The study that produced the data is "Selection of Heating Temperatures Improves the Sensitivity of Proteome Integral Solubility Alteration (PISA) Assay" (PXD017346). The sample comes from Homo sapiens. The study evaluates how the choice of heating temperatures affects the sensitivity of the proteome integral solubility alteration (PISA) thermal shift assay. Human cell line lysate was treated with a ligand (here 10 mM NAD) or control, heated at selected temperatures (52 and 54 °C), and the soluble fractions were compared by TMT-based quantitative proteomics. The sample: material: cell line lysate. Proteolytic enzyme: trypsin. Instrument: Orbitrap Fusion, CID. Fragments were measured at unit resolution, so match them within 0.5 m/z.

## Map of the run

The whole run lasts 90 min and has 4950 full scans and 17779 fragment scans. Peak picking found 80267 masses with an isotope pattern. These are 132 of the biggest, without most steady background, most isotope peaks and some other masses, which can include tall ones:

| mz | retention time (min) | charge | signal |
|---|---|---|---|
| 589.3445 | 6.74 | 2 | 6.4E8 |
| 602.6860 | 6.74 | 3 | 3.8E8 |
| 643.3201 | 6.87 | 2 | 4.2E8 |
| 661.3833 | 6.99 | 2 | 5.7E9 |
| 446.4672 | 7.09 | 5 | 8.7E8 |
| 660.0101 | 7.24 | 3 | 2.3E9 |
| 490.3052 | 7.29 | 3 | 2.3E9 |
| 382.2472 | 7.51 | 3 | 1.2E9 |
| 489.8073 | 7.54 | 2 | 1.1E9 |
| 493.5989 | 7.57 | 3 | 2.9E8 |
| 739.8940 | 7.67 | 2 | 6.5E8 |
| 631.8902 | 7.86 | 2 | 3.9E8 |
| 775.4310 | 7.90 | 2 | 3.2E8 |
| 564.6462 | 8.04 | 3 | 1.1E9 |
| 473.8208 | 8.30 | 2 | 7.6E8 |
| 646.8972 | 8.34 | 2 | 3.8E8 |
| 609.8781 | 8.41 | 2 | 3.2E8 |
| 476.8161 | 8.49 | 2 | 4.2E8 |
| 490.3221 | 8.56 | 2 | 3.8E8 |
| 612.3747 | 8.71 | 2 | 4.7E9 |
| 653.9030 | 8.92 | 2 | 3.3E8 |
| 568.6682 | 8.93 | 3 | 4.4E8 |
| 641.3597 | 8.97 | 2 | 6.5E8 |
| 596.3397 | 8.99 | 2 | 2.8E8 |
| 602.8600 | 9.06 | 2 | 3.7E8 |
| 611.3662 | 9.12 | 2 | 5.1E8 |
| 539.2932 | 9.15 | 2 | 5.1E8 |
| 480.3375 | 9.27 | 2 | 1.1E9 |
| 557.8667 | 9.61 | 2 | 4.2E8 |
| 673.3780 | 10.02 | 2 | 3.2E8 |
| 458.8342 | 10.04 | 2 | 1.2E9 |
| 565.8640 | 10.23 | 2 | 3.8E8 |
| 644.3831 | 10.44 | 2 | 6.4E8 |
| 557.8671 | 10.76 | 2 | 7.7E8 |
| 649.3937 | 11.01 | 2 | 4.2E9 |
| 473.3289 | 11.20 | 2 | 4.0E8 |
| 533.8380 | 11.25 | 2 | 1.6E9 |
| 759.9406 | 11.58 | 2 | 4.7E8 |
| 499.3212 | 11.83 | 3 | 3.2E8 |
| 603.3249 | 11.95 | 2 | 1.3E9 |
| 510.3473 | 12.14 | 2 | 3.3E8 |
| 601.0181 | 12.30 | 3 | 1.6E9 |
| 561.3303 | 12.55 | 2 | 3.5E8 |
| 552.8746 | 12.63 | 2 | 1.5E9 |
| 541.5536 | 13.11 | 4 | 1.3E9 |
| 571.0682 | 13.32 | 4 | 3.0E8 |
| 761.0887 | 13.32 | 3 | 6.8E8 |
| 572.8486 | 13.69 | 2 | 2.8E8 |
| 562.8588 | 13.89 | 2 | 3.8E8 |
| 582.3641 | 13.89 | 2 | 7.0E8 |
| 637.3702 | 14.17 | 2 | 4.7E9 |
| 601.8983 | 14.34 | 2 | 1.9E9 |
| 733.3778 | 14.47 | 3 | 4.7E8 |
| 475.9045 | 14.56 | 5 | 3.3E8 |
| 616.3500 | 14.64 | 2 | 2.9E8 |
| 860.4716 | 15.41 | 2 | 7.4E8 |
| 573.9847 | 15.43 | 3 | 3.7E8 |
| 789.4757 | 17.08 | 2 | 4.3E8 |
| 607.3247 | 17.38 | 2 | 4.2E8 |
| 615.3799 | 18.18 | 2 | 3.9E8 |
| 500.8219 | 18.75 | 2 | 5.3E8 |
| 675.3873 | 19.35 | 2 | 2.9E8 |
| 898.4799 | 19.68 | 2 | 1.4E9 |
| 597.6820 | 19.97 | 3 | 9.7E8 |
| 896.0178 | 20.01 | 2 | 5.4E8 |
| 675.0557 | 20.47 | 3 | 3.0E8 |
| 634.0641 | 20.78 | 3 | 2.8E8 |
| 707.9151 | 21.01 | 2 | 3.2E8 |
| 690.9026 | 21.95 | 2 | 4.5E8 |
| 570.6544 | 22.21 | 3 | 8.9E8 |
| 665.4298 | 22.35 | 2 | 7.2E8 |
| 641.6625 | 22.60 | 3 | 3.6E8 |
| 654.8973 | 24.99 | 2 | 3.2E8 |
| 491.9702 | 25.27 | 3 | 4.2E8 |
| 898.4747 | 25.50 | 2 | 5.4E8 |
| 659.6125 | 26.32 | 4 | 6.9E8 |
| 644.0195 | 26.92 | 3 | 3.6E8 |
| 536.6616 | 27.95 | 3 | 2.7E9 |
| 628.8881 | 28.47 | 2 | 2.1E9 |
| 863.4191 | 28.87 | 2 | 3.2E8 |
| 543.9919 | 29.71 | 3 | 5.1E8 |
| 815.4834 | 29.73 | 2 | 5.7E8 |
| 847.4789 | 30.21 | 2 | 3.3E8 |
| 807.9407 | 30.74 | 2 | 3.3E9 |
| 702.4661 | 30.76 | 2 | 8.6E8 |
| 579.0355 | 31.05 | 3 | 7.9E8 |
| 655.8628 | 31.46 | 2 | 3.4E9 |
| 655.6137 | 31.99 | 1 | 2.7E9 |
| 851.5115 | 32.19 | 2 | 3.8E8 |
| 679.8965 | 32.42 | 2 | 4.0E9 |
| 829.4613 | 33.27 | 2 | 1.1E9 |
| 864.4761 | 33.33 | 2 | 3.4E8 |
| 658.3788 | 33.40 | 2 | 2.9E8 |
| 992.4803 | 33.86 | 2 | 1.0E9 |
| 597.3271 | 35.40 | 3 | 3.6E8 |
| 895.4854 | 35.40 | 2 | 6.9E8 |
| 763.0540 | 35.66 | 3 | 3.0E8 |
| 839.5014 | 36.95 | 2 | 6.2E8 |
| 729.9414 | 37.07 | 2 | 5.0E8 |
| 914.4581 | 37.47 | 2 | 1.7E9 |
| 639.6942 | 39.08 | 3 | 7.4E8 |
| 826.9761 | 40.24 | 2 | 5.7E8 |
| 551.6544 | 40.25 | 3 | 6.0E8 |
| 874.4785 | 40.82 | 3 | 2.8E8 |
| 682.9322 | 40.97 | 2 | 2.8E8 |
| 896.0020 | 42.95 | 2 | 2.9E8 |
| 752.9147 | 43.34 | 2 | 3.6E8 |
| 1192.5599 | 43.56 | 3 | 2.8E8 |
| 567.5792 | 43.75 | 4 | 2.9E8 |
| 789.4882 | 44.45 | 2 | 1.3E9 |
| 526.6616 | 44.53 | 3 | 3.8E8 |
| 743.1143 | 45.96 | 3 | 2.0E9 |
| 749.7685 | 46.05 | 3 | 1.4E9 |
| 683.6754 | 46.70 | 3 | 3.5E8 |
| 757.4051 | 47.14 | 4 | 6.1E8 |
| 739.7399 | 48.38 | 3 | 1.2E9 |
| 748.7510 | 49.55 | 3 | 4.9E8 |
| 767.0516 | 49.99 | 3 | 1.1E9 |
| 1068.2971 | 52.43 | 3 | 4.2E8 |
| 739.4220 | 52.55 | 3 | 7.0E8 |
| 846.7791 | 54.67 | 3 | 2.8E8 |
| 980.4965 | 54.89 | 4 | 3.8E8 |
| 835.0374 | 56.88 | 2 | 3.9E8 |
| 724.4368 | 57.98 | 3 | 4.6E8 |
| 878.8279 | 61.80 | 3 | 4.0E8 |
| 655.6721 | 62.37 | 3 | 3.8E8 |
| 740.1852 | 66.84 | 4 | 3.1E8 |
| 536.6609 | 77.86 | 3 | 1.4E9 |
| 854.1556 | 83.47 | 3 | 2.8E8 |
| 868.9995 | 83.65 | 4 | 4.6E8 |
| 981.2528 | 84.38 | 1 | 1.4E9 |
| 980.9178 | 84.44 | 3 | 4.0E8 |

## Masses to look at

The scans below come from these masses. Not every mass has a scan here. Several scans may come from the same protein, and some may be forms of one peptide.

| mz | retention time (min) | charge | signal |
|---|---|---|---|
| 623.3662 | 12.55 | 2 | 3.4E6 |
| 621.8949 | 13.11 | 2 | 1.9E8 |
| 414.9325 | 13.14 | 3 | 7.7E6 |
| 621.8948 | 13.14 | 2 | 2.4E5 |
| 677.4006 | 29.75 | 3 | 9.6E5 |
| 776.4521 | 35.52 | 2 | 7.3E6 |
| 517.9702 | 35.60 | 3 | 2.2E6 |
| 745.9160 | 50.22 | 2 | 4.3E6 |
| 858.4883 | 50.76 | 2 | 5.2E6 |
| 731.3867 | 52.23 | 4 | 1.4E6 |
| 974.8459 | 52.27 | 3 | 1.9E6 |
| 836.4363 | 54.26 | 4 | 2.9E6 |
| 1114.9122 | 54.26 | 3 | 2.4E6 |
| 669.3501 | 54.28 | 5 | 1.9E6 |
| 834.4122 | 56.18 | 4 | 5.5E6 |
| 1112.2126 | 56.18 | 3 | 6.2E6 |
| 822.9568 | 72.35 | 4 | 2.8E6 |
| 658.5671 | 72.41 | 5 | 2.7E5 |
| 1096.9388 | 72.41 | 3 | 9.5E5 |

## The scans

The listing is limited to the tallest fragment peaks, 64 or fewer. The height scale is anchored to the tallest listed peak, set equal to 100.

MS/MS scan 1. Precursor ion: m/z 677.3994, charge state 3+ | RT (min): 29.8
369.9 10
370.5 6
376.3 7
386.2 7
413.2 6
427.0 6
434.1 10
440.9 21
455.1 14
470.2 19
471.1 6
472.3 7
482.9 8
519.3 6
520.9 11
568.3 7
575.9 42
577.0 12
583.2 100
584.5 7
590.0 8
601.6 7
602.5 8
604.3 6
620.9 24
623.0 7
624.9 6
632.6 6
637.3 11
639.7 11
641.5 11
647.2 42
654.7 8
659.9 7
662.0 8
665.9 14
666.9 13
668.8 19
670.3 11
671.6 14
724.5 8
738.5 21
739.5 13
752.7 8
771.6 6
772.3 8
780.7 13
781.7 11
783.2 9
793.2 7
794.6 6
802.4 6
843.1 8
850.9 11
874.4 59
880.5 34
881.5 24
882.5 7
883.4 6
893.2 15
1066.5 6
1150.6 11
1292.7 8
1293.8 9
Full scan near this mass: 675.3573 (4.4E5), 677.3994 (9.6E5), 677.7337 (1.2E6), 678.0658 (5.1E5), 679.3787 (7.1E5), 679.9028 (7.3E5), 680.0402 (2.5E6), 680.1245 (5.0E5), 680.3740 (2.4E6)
Peptide matches:
1) LGLPK[TMT6plex]PEGEPLSLPTPR	99%
Source protein: [F-actin]-monooxygenase MICAL3 (MICAL3, Q7RTP6)
Fragment assignments:
* 369.9 = b5²⁺
* 440.9 = y8²⁺
* 470.2 = y4
* 471.1 = y4 isotope
* 482.9 = b7²⁺
* 575.9 = b9²⁺
* 583.2 = y5 or y14³⁺
* 620.9 = y15³⁺
* 639.7 = y16³⁺
* 647.2 = y12²⁺
* 670.3 = y6
* 671.6 = precursor-H2O³⁺
* 724.5 = b12²⁺
* 738.5 = b5
* 874.4 = y14²⁺
* 880.5 = y8
* 881.5 = y8 isotope
* 1066.5 = y10
* 1150.6 = b9
* 1292.7 = y12

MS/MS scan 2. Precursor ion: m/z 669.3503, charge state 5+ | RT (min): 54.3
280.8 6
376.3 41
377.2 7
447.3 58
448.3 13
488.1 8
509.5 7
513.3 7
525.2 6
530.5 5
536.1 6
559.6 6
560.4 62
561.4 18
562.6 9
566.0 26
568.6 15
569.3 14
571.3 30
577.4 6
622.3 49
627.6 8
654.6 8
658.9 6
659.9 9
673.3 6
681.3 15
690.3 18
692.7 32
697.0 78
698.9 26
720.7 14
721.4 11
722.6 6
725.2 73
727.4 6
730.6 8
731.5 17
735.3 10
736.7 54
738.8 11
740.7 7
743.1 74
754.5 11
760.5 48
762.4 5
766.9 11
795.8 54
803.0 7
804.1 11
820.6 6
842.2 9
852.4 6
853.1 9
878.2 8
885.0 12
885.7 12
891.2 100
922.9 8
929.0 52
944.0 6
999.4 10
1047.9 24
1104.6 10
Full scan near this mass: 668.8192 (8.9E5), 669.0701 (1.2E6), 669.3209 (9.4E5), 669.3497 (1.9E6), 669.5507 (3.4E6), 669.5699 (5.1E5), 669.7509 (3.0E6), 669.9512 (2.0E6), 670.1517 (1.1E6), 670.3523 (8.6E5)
Peptide matches:
1) [TMT6plex]-QPAAVHALIDDTQNC[Carbamidomethyl]DDIAMNFIIAK[TMT6plex]	99%
Source protein: Exostosin-like 2 (EXTL2, Q9UBQ6)
Fragment assignments:
* 280.8 = y3²⁺
* 376.3 = y1
* 377.2 = y1 isotope
* 447.3 = y2
* 448.3 = y2 isotope
* 560.4 = y3
* 561.4 = y3 isotope
* 566.0 = b9²⁺
* 569.3 = a4 or y8²⁺
* 673.3 = y4
* 731.5 = b12²⁺
* 740.7 = y11²⁺
* 795.8 = b13²⁺
* 852.4 = b14²⁺
* 1047.9 = b17²⁺

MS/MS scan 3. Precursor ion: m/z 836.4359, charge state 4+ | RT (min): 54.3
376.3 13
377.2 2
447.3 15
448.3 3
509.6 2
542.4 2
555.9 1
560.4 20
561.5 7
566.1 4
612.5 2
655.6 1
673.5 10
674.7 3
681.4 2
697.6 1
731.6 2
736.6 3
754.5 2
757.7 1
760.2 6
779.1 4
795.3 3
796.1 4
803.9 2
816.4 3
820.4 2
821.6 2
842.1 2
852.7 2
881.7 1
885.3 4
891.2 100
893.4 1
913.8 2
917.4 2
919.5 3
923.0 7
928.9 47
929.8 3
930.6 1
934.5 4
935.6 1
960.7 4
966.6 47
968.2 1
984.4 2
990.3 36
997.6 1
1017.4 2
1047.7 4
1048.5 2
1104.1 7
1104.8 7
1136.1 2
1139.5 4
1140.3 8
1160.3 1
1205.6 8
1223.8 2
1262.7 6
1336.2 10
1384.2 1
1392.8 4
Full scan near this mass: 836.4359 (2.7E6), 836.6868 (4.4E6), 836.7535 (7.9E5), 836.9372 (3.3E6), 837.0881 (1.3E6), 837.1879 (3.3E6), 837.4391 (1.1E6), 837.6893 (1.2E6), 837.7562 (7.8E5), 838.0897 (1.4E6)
The same neutral mass as scan 2, in a different charge state and at about the same time. Shared peaks include that scan's b9²⁺, y1, y2, y3 and y4.
Peptide matches:
1) [TMT6plex]-QPAAVHALIDDTQNC[Carbamidomethyl]DDIAMNFIIAK[TMT6plex]	99%
Source protein: Exostosin-like 2 (EXTL2, Q9UBQ6)
Fragment assignments:
* 376.3 = y1
* 377.2 = y1 isotope
* 447.3 = y2
* 448.3 = y2 isotope
* 542.4 = y3-H2O
* 560.4 = y3
* 561.5 = y3 isotope
* 566.1 = b9²⁺
* 673.5 = y4
* 674.7 = y4 isotope
* 795.3 = b13²⁺
* 816.4 = b6-NH3
* 934.5 = y6
* 935.6 = y6 isotope
* 990.3 = b16²⁺
* 1104.1 = b18²⁺
* 1139.5 = b19²⁺

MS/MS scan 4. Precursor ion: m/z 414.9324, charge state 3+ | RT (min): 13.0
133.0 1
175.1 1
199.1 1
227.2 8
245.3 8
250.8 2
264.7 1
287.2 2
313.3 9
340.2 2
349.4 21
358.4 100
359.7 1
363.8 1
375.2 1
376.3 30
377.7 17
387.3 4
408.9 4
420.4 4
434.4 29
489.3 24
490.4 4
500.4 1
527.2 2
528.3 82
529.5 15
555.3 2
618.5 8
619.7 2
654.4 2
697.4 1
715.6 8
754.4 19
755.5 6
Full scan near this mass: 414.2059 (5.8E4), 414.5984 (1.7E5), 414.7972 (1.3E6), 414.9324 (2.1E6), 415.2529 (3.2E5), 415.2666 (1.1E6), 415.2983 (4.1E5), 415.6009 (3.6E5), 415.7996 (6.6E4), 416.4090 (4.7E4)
Peptide matches:
1) [TMT6plex]-GQIPEIK[TMT6plex]	99%
Source protein: Prefoldin subunit 3 (VBP1, P61758)
Fragment assignments:
* 245.3 = y2²⁺
* 287.2 = b1
* 313.3 = b4²⁺
* 349.4 = y4-H2O²⁺
* 358.4 = y4²⁺
* 376.3 = y1
* 377.7 = b5²⁺
* 387.3 = a2
* 408.9 = precursor-H2O³⁺
* 434.4 = b6²⁺
* 489.3 = y2
* 490.4 = y2 isotope
* 528.3 = b3
* 529.5 = b3 isotope
* 618.5 = y3
* 715.6 = y4
* 754.4 = b5
* 755.5 = b5 isotope

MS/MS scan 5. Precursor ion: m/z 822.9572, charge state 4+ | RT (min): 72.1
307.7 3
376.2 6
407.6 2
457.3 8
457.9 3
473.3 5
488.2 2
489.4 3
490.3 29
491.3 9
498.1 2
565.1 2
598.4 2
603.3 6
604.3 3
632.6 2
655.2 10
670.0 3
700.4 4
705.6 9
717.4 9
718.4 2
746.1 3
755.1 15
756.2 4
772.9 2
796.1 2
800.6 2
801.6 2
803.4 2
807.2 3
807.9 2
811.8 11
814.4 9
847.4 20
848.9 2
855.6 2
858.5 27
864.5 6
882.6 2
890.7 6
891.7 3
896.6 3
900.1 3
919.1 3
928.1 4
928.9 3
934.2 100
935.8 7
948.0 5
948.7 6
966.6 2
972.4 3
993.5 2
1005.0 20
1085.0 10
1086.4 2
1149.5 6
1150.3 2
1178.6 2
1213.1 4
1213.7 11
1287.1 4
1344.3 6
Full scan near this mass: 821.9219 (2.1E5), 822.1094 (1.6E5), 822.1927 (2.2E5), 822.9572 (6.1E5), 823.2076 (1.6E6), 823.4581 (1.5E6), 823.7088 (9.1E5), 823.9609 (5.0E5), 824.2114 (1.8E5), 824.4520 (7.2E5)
Peptide matches:
1) [TMT6plex]-RLDSIVGPQLTVLASDIC[Carbamidomethyl]EQFNINK[TMT6plex]	99%
Source protein: Vacuolar fusion protein CCZ1 homolog (CCZ1, P86791)
Fragment assignments:
* 307.7 = b3²⁺
* 376.2 = y1
* 457.3 = b6²⁺
* 473.3 = y2-NH3
* 490.3 = y2
* 491.3 = y2 isotope
* 598.4 = b9²⁺
* 603.3 = y3
* 604.3 = y3 isotope
* 655.2 = b10²⁺
* 700.4 = y4-NH3
* 705.6 = b11²⁺
* 717.4 = y4
* 718.4 = y4 isotope
* 755.1 = b12²⁺
* 811.8 = b13²⁺
* 814.4 = b5
* 847.4 = y5-NH3 or b14²⁺
* 864.5 = y5
* 948.0 = b16²⁺
* 1005.0 = b17²⁺
* 1085.0 = b18²⁺
* 1178.6 = b9-NH3
* 1213.1 = b20²⁺

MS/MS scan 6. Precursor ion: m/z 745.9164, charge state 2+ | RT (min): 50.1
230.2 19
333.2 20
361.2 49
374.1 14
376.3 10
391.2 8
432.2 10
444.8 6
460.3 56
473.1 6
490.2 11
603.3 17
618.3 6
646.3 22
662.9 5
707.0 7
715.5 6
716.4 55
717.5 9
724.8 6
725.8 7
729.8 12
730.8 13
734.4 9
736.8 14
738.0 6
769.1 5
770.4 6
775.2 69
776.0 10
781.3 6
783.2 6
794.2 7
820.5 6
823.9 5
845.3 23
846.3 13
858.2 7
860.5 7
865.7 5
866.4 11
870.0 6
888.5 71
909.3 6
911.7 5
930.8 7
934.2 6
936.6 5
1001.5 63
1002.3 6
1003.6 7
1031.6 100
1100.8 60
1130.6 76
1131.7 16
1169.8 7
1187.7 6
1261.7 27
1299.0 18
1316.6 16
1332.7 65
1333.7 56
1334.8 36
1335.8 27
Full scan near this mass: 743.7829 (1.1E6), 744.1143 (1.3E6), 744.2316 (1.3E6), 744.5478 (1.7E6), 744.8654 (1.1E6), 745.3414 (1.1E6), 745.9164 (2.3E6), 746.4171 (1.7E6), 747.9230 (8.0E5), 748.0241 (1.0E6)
Peptide matches:
1) [TMT6plex]-MVWEILVSER	99%
Source protein: Transmembrane protein 132A (TMEM132A, Q24JP5)
Fragment assignments:
* 333.2 = a1
* 361.2 = b1
* 374.1 = y3-NH3
* 391.2 = y3
* 432.2 = a2
* 460.3 = b2
* 473.1 = y4-NH3
* 490.2 = y4
* 603.3 = y5
* 618.3 = a3
* 646.3 = b3
* 716.4 = y6
* 717.5 = y6 isotope
* 736.8 = precursor-H2O²⁺
* 775.2 = b4
* 845.3 = y7
* 846.3 = y7 isotope
* 860.5 = a5
* 888.5 = b5
* 1001.5 = b6
* 1031.6 = y8
* 1100.8 = b7
* 1130.6 = y9
* 1131.7 = y9 isotope
* 1169.8 = b8-H2O
* 1187.7 = b8
* 1316.6 = b9

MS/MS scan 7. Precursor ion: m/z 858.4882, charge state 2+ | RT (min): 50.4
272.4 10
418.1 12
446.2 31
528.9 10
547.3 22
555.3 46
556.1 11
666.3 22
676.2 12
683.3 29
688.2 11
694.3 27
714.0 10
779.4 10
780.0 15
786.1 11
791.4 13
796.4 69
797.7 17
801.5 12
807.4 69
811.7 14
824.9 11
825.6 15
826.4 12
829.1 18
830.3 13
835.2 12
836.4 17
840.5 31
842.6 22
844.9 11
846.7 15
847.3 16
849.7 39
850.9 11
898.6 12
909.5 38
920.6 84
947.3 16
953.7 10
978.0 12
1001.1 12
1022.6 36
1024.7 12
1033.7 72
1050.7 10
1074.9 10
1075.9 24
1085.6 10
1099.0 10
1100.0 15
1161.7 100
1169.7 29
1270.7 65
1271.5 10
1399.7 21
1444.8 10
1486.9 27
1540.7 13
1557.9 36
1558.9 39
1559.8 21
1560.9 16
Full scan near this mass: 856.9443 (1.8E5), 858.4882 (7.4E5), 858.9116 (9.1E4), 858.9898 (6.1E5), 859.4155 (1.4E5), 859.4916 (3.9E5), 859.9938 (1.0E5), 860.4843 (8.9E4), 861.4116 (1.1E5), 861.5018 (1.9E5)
Peptide matches:
1) [TMT6plex]-SETFLLLQPWPR	99%
Source protein: Transmembrane protein 132A (TMEM132A, Q24JP5)
Fragment assignments:
* 446.2 = b2
* 547.3 = b3
* 555.3 = y4
* 556.1 = y4 isotope
* 666.3 = a4 or y5-NH3
* 683.3 = y5
* 694.3 = b4
* 779.4 = a5 or y6-NH3
* 796.4 = y6
* 807.4 = b5
* 849.7 = precursor-H2O²⁺
* 909.5 = y7
* 920.6 = b6
* 1022.6 = y8
* 1033.7 = b7
* 1161.7 = b8
* 1169.7 = y9
* 1270.7 = y10
* 1271.5 = y10 isotope
* 1399.7 = y11
* 1444.8 = b10

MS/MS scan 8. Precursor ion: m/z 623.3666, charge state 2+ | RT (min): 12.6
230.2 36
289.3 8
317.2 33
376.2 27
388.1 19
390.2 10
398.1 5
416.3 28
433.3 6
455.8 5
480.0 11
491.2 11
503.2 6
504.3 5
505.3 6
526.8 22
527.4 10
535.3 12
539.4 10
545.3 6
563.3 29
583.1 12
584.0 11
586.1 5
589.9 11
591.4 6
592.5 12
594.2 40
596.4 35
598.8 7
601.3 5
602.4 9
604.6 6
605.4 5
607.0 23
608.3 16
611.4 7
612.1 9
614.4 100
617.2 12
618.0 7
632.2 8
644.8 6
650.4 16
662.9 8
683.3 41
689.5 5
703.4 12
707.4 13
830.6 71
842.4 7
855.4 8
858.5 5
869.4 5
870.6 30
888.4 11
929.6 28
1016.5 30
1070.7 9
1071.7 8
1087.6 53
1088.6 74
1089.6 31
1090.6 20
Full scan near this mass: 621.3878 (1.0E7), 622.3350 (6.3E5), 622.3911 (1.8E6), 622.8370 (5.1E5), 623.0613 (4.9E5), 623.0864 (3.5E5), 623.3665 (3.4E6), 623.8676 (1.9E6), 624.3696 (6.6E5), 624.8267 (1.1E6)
Peptide matches:
1) [TMT6plex]-SVFSGYK[TMT6plex]	99%
Source protein: [F-actin]-monooxygenase MICAL3 (MICAL3, Q7RTP6)
Fragment assignments:
* 289.3 = a1
* 317.2 = b1
* 376.2 = y1
* 398.1 = b2-H2O
* 416.3 = b2
* 535.3 = a3
* 539.4 = y2
* 545.3 = b3-H2O
* 563.3 = b3
* 596.4 = y3
* 614.4 = precursor-H2O²⁺
* 650.4 = b4
* 683.3 = y4
* 689.5 = b5-H2O
* 707.4 = b5
* 830.6 = y5
* 842.4 = a6
* 870.6 = b6
* 929.6 = y6

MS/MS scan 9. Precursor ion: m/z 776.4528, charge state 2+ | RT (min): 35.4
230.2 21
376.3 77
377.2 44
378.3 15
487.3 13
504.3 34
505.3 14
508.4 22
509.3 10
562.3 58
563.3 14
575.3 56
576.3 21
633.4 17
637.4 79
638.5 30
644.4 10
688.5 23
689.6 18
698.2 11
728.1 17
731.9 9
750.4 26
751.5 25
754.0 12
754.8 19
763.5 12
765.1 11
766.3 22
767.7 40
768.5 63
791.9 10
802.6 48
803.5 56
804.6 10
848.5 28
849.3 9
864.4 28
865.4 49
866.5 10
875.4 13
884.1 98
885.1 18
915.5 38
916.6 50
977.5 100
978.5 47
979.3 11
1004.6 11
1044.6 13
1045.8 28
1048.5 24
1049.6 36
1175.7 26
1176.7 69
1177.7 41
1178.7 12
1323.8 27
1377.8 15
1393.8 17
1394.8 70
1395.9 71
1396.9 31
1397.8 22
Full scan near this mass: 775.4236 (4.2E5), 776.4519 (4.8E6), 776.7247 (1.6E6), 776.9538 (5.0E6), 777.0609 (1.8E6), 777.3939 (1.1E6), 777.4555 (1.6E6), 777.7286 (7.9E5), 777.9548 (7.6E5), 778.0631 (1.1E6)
Peptide matches:
1) [TMT6plex]-FMELNLAQK[TMT6plex]	99%
Source protein: Prefoldin subunit 3 (VBP1, P61758)
Fragment assignments:
* 376.3 = y1
* 487.3 = y2-NH3
* 504.3 = y2
* 505.3 = y2 isotope
* 508.4 = b2
* 509.3 = b2 isotope
* 575.3 = y3
* 576.3 = y3 isotope
* 637.4 = b3
* 638.5 = b3 isotope
* 688.5 = y4
* 750.4 = b4
* 767.7 = precursor-H2O²⁺
* 802.6 = y5
* 864.4 = b5
* 915.5 = y6
* 977.5 = b6
* 978.5 = b6 isotope
* 1044.6 = y7
* 1048.5 = b7
* 1175.7 = y8
* 1176.7 = b8
* 1177.7 = b8 isotope

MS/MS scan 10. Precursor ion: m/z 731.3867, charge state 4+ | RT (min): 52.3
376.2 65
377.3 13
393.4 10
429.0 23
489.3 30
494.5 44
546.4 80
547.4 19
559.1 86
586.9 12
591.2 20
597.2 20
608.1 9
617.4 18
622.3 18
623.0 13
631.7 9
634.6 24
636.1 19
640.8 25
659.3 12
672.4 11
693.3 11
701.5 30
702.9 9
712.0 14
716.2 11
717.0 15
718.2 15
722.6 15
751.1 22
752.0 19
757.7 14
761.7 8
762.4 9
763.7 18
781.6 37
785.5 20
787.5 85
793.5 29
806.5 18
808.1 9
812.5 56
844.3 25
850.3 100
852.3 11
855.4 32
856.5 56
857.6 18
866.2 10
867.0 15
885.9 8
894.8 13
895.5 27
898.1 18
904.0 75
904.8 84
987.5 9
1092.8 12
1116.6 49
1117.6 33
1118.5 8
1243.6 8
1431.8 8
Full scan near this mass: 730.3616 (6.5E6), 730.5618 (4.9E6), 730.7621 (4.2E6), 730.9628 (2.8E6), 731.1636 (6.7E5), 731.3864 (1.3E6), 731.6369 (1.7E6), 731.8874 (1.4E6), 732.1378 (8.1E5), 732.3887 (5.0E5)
Peptide matches:
1) [TMT6plex]-TLDLLAMEPGMVNGETESSTAGLK[TMT6plex]	99%
Source protein: Integrator complex subunit 8 (INTS8, Q75QN2)
Fragment assignments:
* 376.2 = y1
* 377.3 = y1 isotope
* 489.3 = y2
* 546.4 = y3
* 547.4 = y3 isotope
* 617.4 = y4
* 672.4 = b4
* 702.9 = y12-H2O²⁺
* 712.0 = y12²⁺
* 751.1 = b12²⁺
* 761.7 = y13²⁺
* 785.5 = b5
* 787.5 = y6-H2O
* 808.1 = b13²⁺
* 855.4 = y15²⁺
* 856.5 = b6
* 857.6 = b6 isotope
* 904.0 = y16²⁺
* 987.5 = b7
* 1116.6 = b8
* 1117.6 = b8 isotope

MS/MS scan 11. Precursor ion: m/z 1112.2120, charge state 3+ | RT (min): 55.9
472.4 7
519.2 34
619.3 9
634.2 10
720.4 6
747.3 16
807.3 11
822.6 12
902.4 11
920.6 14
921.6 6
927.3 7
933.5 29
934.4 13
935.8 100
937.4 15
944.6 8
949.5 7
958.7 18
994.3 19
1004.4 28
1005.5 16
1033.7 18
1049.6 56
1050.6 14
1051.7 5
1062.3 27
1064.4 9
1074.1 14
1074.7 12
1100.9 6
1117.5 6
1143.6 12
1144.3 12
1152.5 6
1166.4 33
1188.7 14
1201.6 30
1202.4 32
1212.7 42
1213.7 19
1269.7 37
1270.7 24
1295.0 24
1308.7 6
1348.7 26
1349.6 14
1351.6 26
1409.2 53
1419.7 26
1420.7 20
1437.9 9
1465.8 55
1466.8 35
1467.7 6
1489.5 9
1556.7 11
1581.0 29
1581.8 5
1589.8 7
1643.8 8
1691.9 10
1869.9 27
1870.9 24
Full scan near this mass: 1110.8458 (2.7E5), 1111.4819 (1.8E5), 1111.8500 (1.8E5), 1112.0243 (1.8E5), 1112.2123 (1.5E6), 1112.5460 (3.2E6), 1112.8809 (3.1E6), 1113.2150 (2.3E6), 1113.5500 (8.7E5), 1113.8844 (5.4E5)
Peptide matches:
1) [TMT6plex]-EIFTSLEYGPVPESHAC[Carbamidomethyl]ALAWLDTQDR	99%
Source protein: Aldehyde dehydrogenase family 16 member A1 (ALDH16A1, Q8IZ83)
Fragment assignments:
* 472.4 = b2
* 519.2 = y4
* 619.3 = b3
* 634.2 = y5
* 720.4 = b4
* 747.3 = y6
* 822.6 = y14²⁺
* 920.6 = b6
* 921.6 = b6 isotope
* 933.5 = y7
* 934.4 = y7 isotope
* 935.8 = y16²⁺
* 958.7 = b15²⁺
* 994.3 = b16²⁺
* 1004.4 = y8
* 1005.5 = y8 isotope
* 1033.7 = y18²⁺
* 1049.6 = b7
* 1050.6 = b7 isotope
* 1062.3 = y19²⁺
* 1074.1 = b17²⁺
* 1117.5 = y9
* 1143.6 = y20²⁺
* 1166.4 = b19²⁺
* 1188.7 = y10
* 1201.6 = b20²⁺
* 1212.7 = b8
* 1213.7 = b8 isotope
* 1269.7 = b9
* 1270.7 = b9 isotope
* 1295.0 = b21²⁺
* 1348.7 = y11
* 1349.6 = y11 isotope
* 1351.6 = b22²⁺
* 1409.2 = b23²⁺
* 1419.7 = y12
* 1420.7 = y12 isotope
* 1465.8 = b11
* 1466.8 = b11 isotope
* 1556.7 = y13
* 1581.0 = b26²⁺
* 1643.8 = y14
* 1691.9 = b13
* 1869.9 = y16
* 1870.9 = y16 isotope

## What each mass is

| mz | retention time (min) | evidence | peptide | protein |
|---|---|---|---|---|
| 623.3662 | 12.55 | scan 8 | [TMT6plex]-SVFSGYK[TMT6plex] | MICAL3 |
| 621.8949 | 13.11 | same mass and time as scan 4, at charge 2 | [TMT6plex]-GQIPEIK[TMT6plex] | VBP1 |
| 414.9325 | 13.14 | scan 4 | [TMT6plex]-GQIPEIK[TMT6plex] | VBP1 |
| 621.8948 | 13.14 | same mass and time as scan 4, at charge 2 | [TMT6plex]-GQIPEIK[TMT6plex] | VBP1 |
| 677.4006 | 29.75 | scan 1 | LGLPK[TMT6plex]PEGEPLSLPTPR | MICAL3 |
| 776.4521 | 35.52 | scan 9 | [TMT6plex]-FMELNLAQK[TMT6plex] | VBP1 |
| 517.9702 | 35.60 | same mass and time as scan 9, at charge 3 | [TMT6plex]-FMELNLAQK[TMT6plex] | VBP1 |
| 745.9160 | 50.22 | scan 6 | [TMT6plex]-MVWEILVSER | TMEM132A |
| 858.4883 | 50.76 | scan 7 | [TMT6plex]-SETFLLLQPWPR | TMEM132A |
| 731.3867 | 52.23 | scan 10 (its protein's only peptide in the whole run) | [TMT6plex]-TLDLLAMEPGMVNGETESSTAGLK[TMT6plex] | INTS8 (rests on one peptide) |
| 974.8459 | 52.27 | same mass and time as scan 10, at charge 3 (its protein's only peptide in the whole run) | [TMT6plex]-TLDLLAMEPGMVNGETESSTAGLK[TMT6plex] | INTS8 (rests on one peptide) |
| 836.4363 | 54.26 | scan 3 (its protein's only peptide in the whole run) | [TMT6plex]-QPAAVHALIDDTQNC[Carbamidomethyl]DDIAMNFIIAK[TMT6plex] | EXTL2 (rests on one peptide) |
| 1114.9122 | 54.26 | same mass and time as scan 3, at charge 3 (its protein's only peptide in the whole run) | [TMT6plex]-QPAAVHALIDDTQNC[Carbamidomethyl]DDIAMNFIIAK[TMT6plex] | EXTL2 (rests on one peptide) |
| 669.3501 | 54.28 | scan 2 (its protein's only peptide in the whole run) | [TMT6plex]-QPAAVHALIDDTQNC[Carbamidomethyl]DDIAMNFIIAK[TMT6plex] | EXTL2 (rests on one peptide) |
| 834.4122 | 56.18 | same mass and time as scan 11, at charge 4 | [TMT6plex]-EIFTSLEYGPVPESHAC[Carbamidomethyl]ALAWLDTQDR | ALDH16A1 |
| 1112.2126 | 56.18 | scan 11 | [TMT6plex]-EIFTSLEYGPVPESHAC[Carbamidomethyl]ALAWLDTQDR | ALDH16A1 |
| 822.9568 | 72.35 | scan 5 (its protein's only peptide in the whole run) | [TMT6plex]-RLDSIVGPQLTVLASDIC[Carbamidomethyl]EQFNINK[TMT6plex] | CCZ1 (rests on one peptide) |
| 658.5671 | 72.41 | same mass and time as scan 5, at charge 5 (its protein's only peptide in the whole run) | [TMT6plex]-RLDSIVGPQLTVLASDIC[Carbamidomethyl]EQFNINK[TMT6plex] | CCZ1 (rests on one peptide) |
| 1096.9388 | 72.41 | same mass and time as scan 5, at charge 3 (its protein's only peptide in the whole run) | [TMT6plex]-RLDSIVGPQLTVLASDIC[Carbamidomethyl]EQFNINK[TMT6plex] | CCZ1 (rests on one peptide) |

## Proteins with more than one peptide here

- Scans 1 and 8: 2 peptides of [F-actin]-monooxygenase MICAL3 (MICAL3, Q7RTP6). These scans cover residues 1389-1405 and 1742-1748 of its 2002 residues.
- Scans 4 and 9: 2 peptides of Prefoldin subunit 3 (VBP1, P61758). These scans cover residues 62-70 and 76-82 of its 197 residues.
- Scans 6 and 7: 2 peptides of Transmembrane protein 132A (TMEM132A, Q24JP5). These scans cover residues 78-89 and 385-394 of its 1023 residues.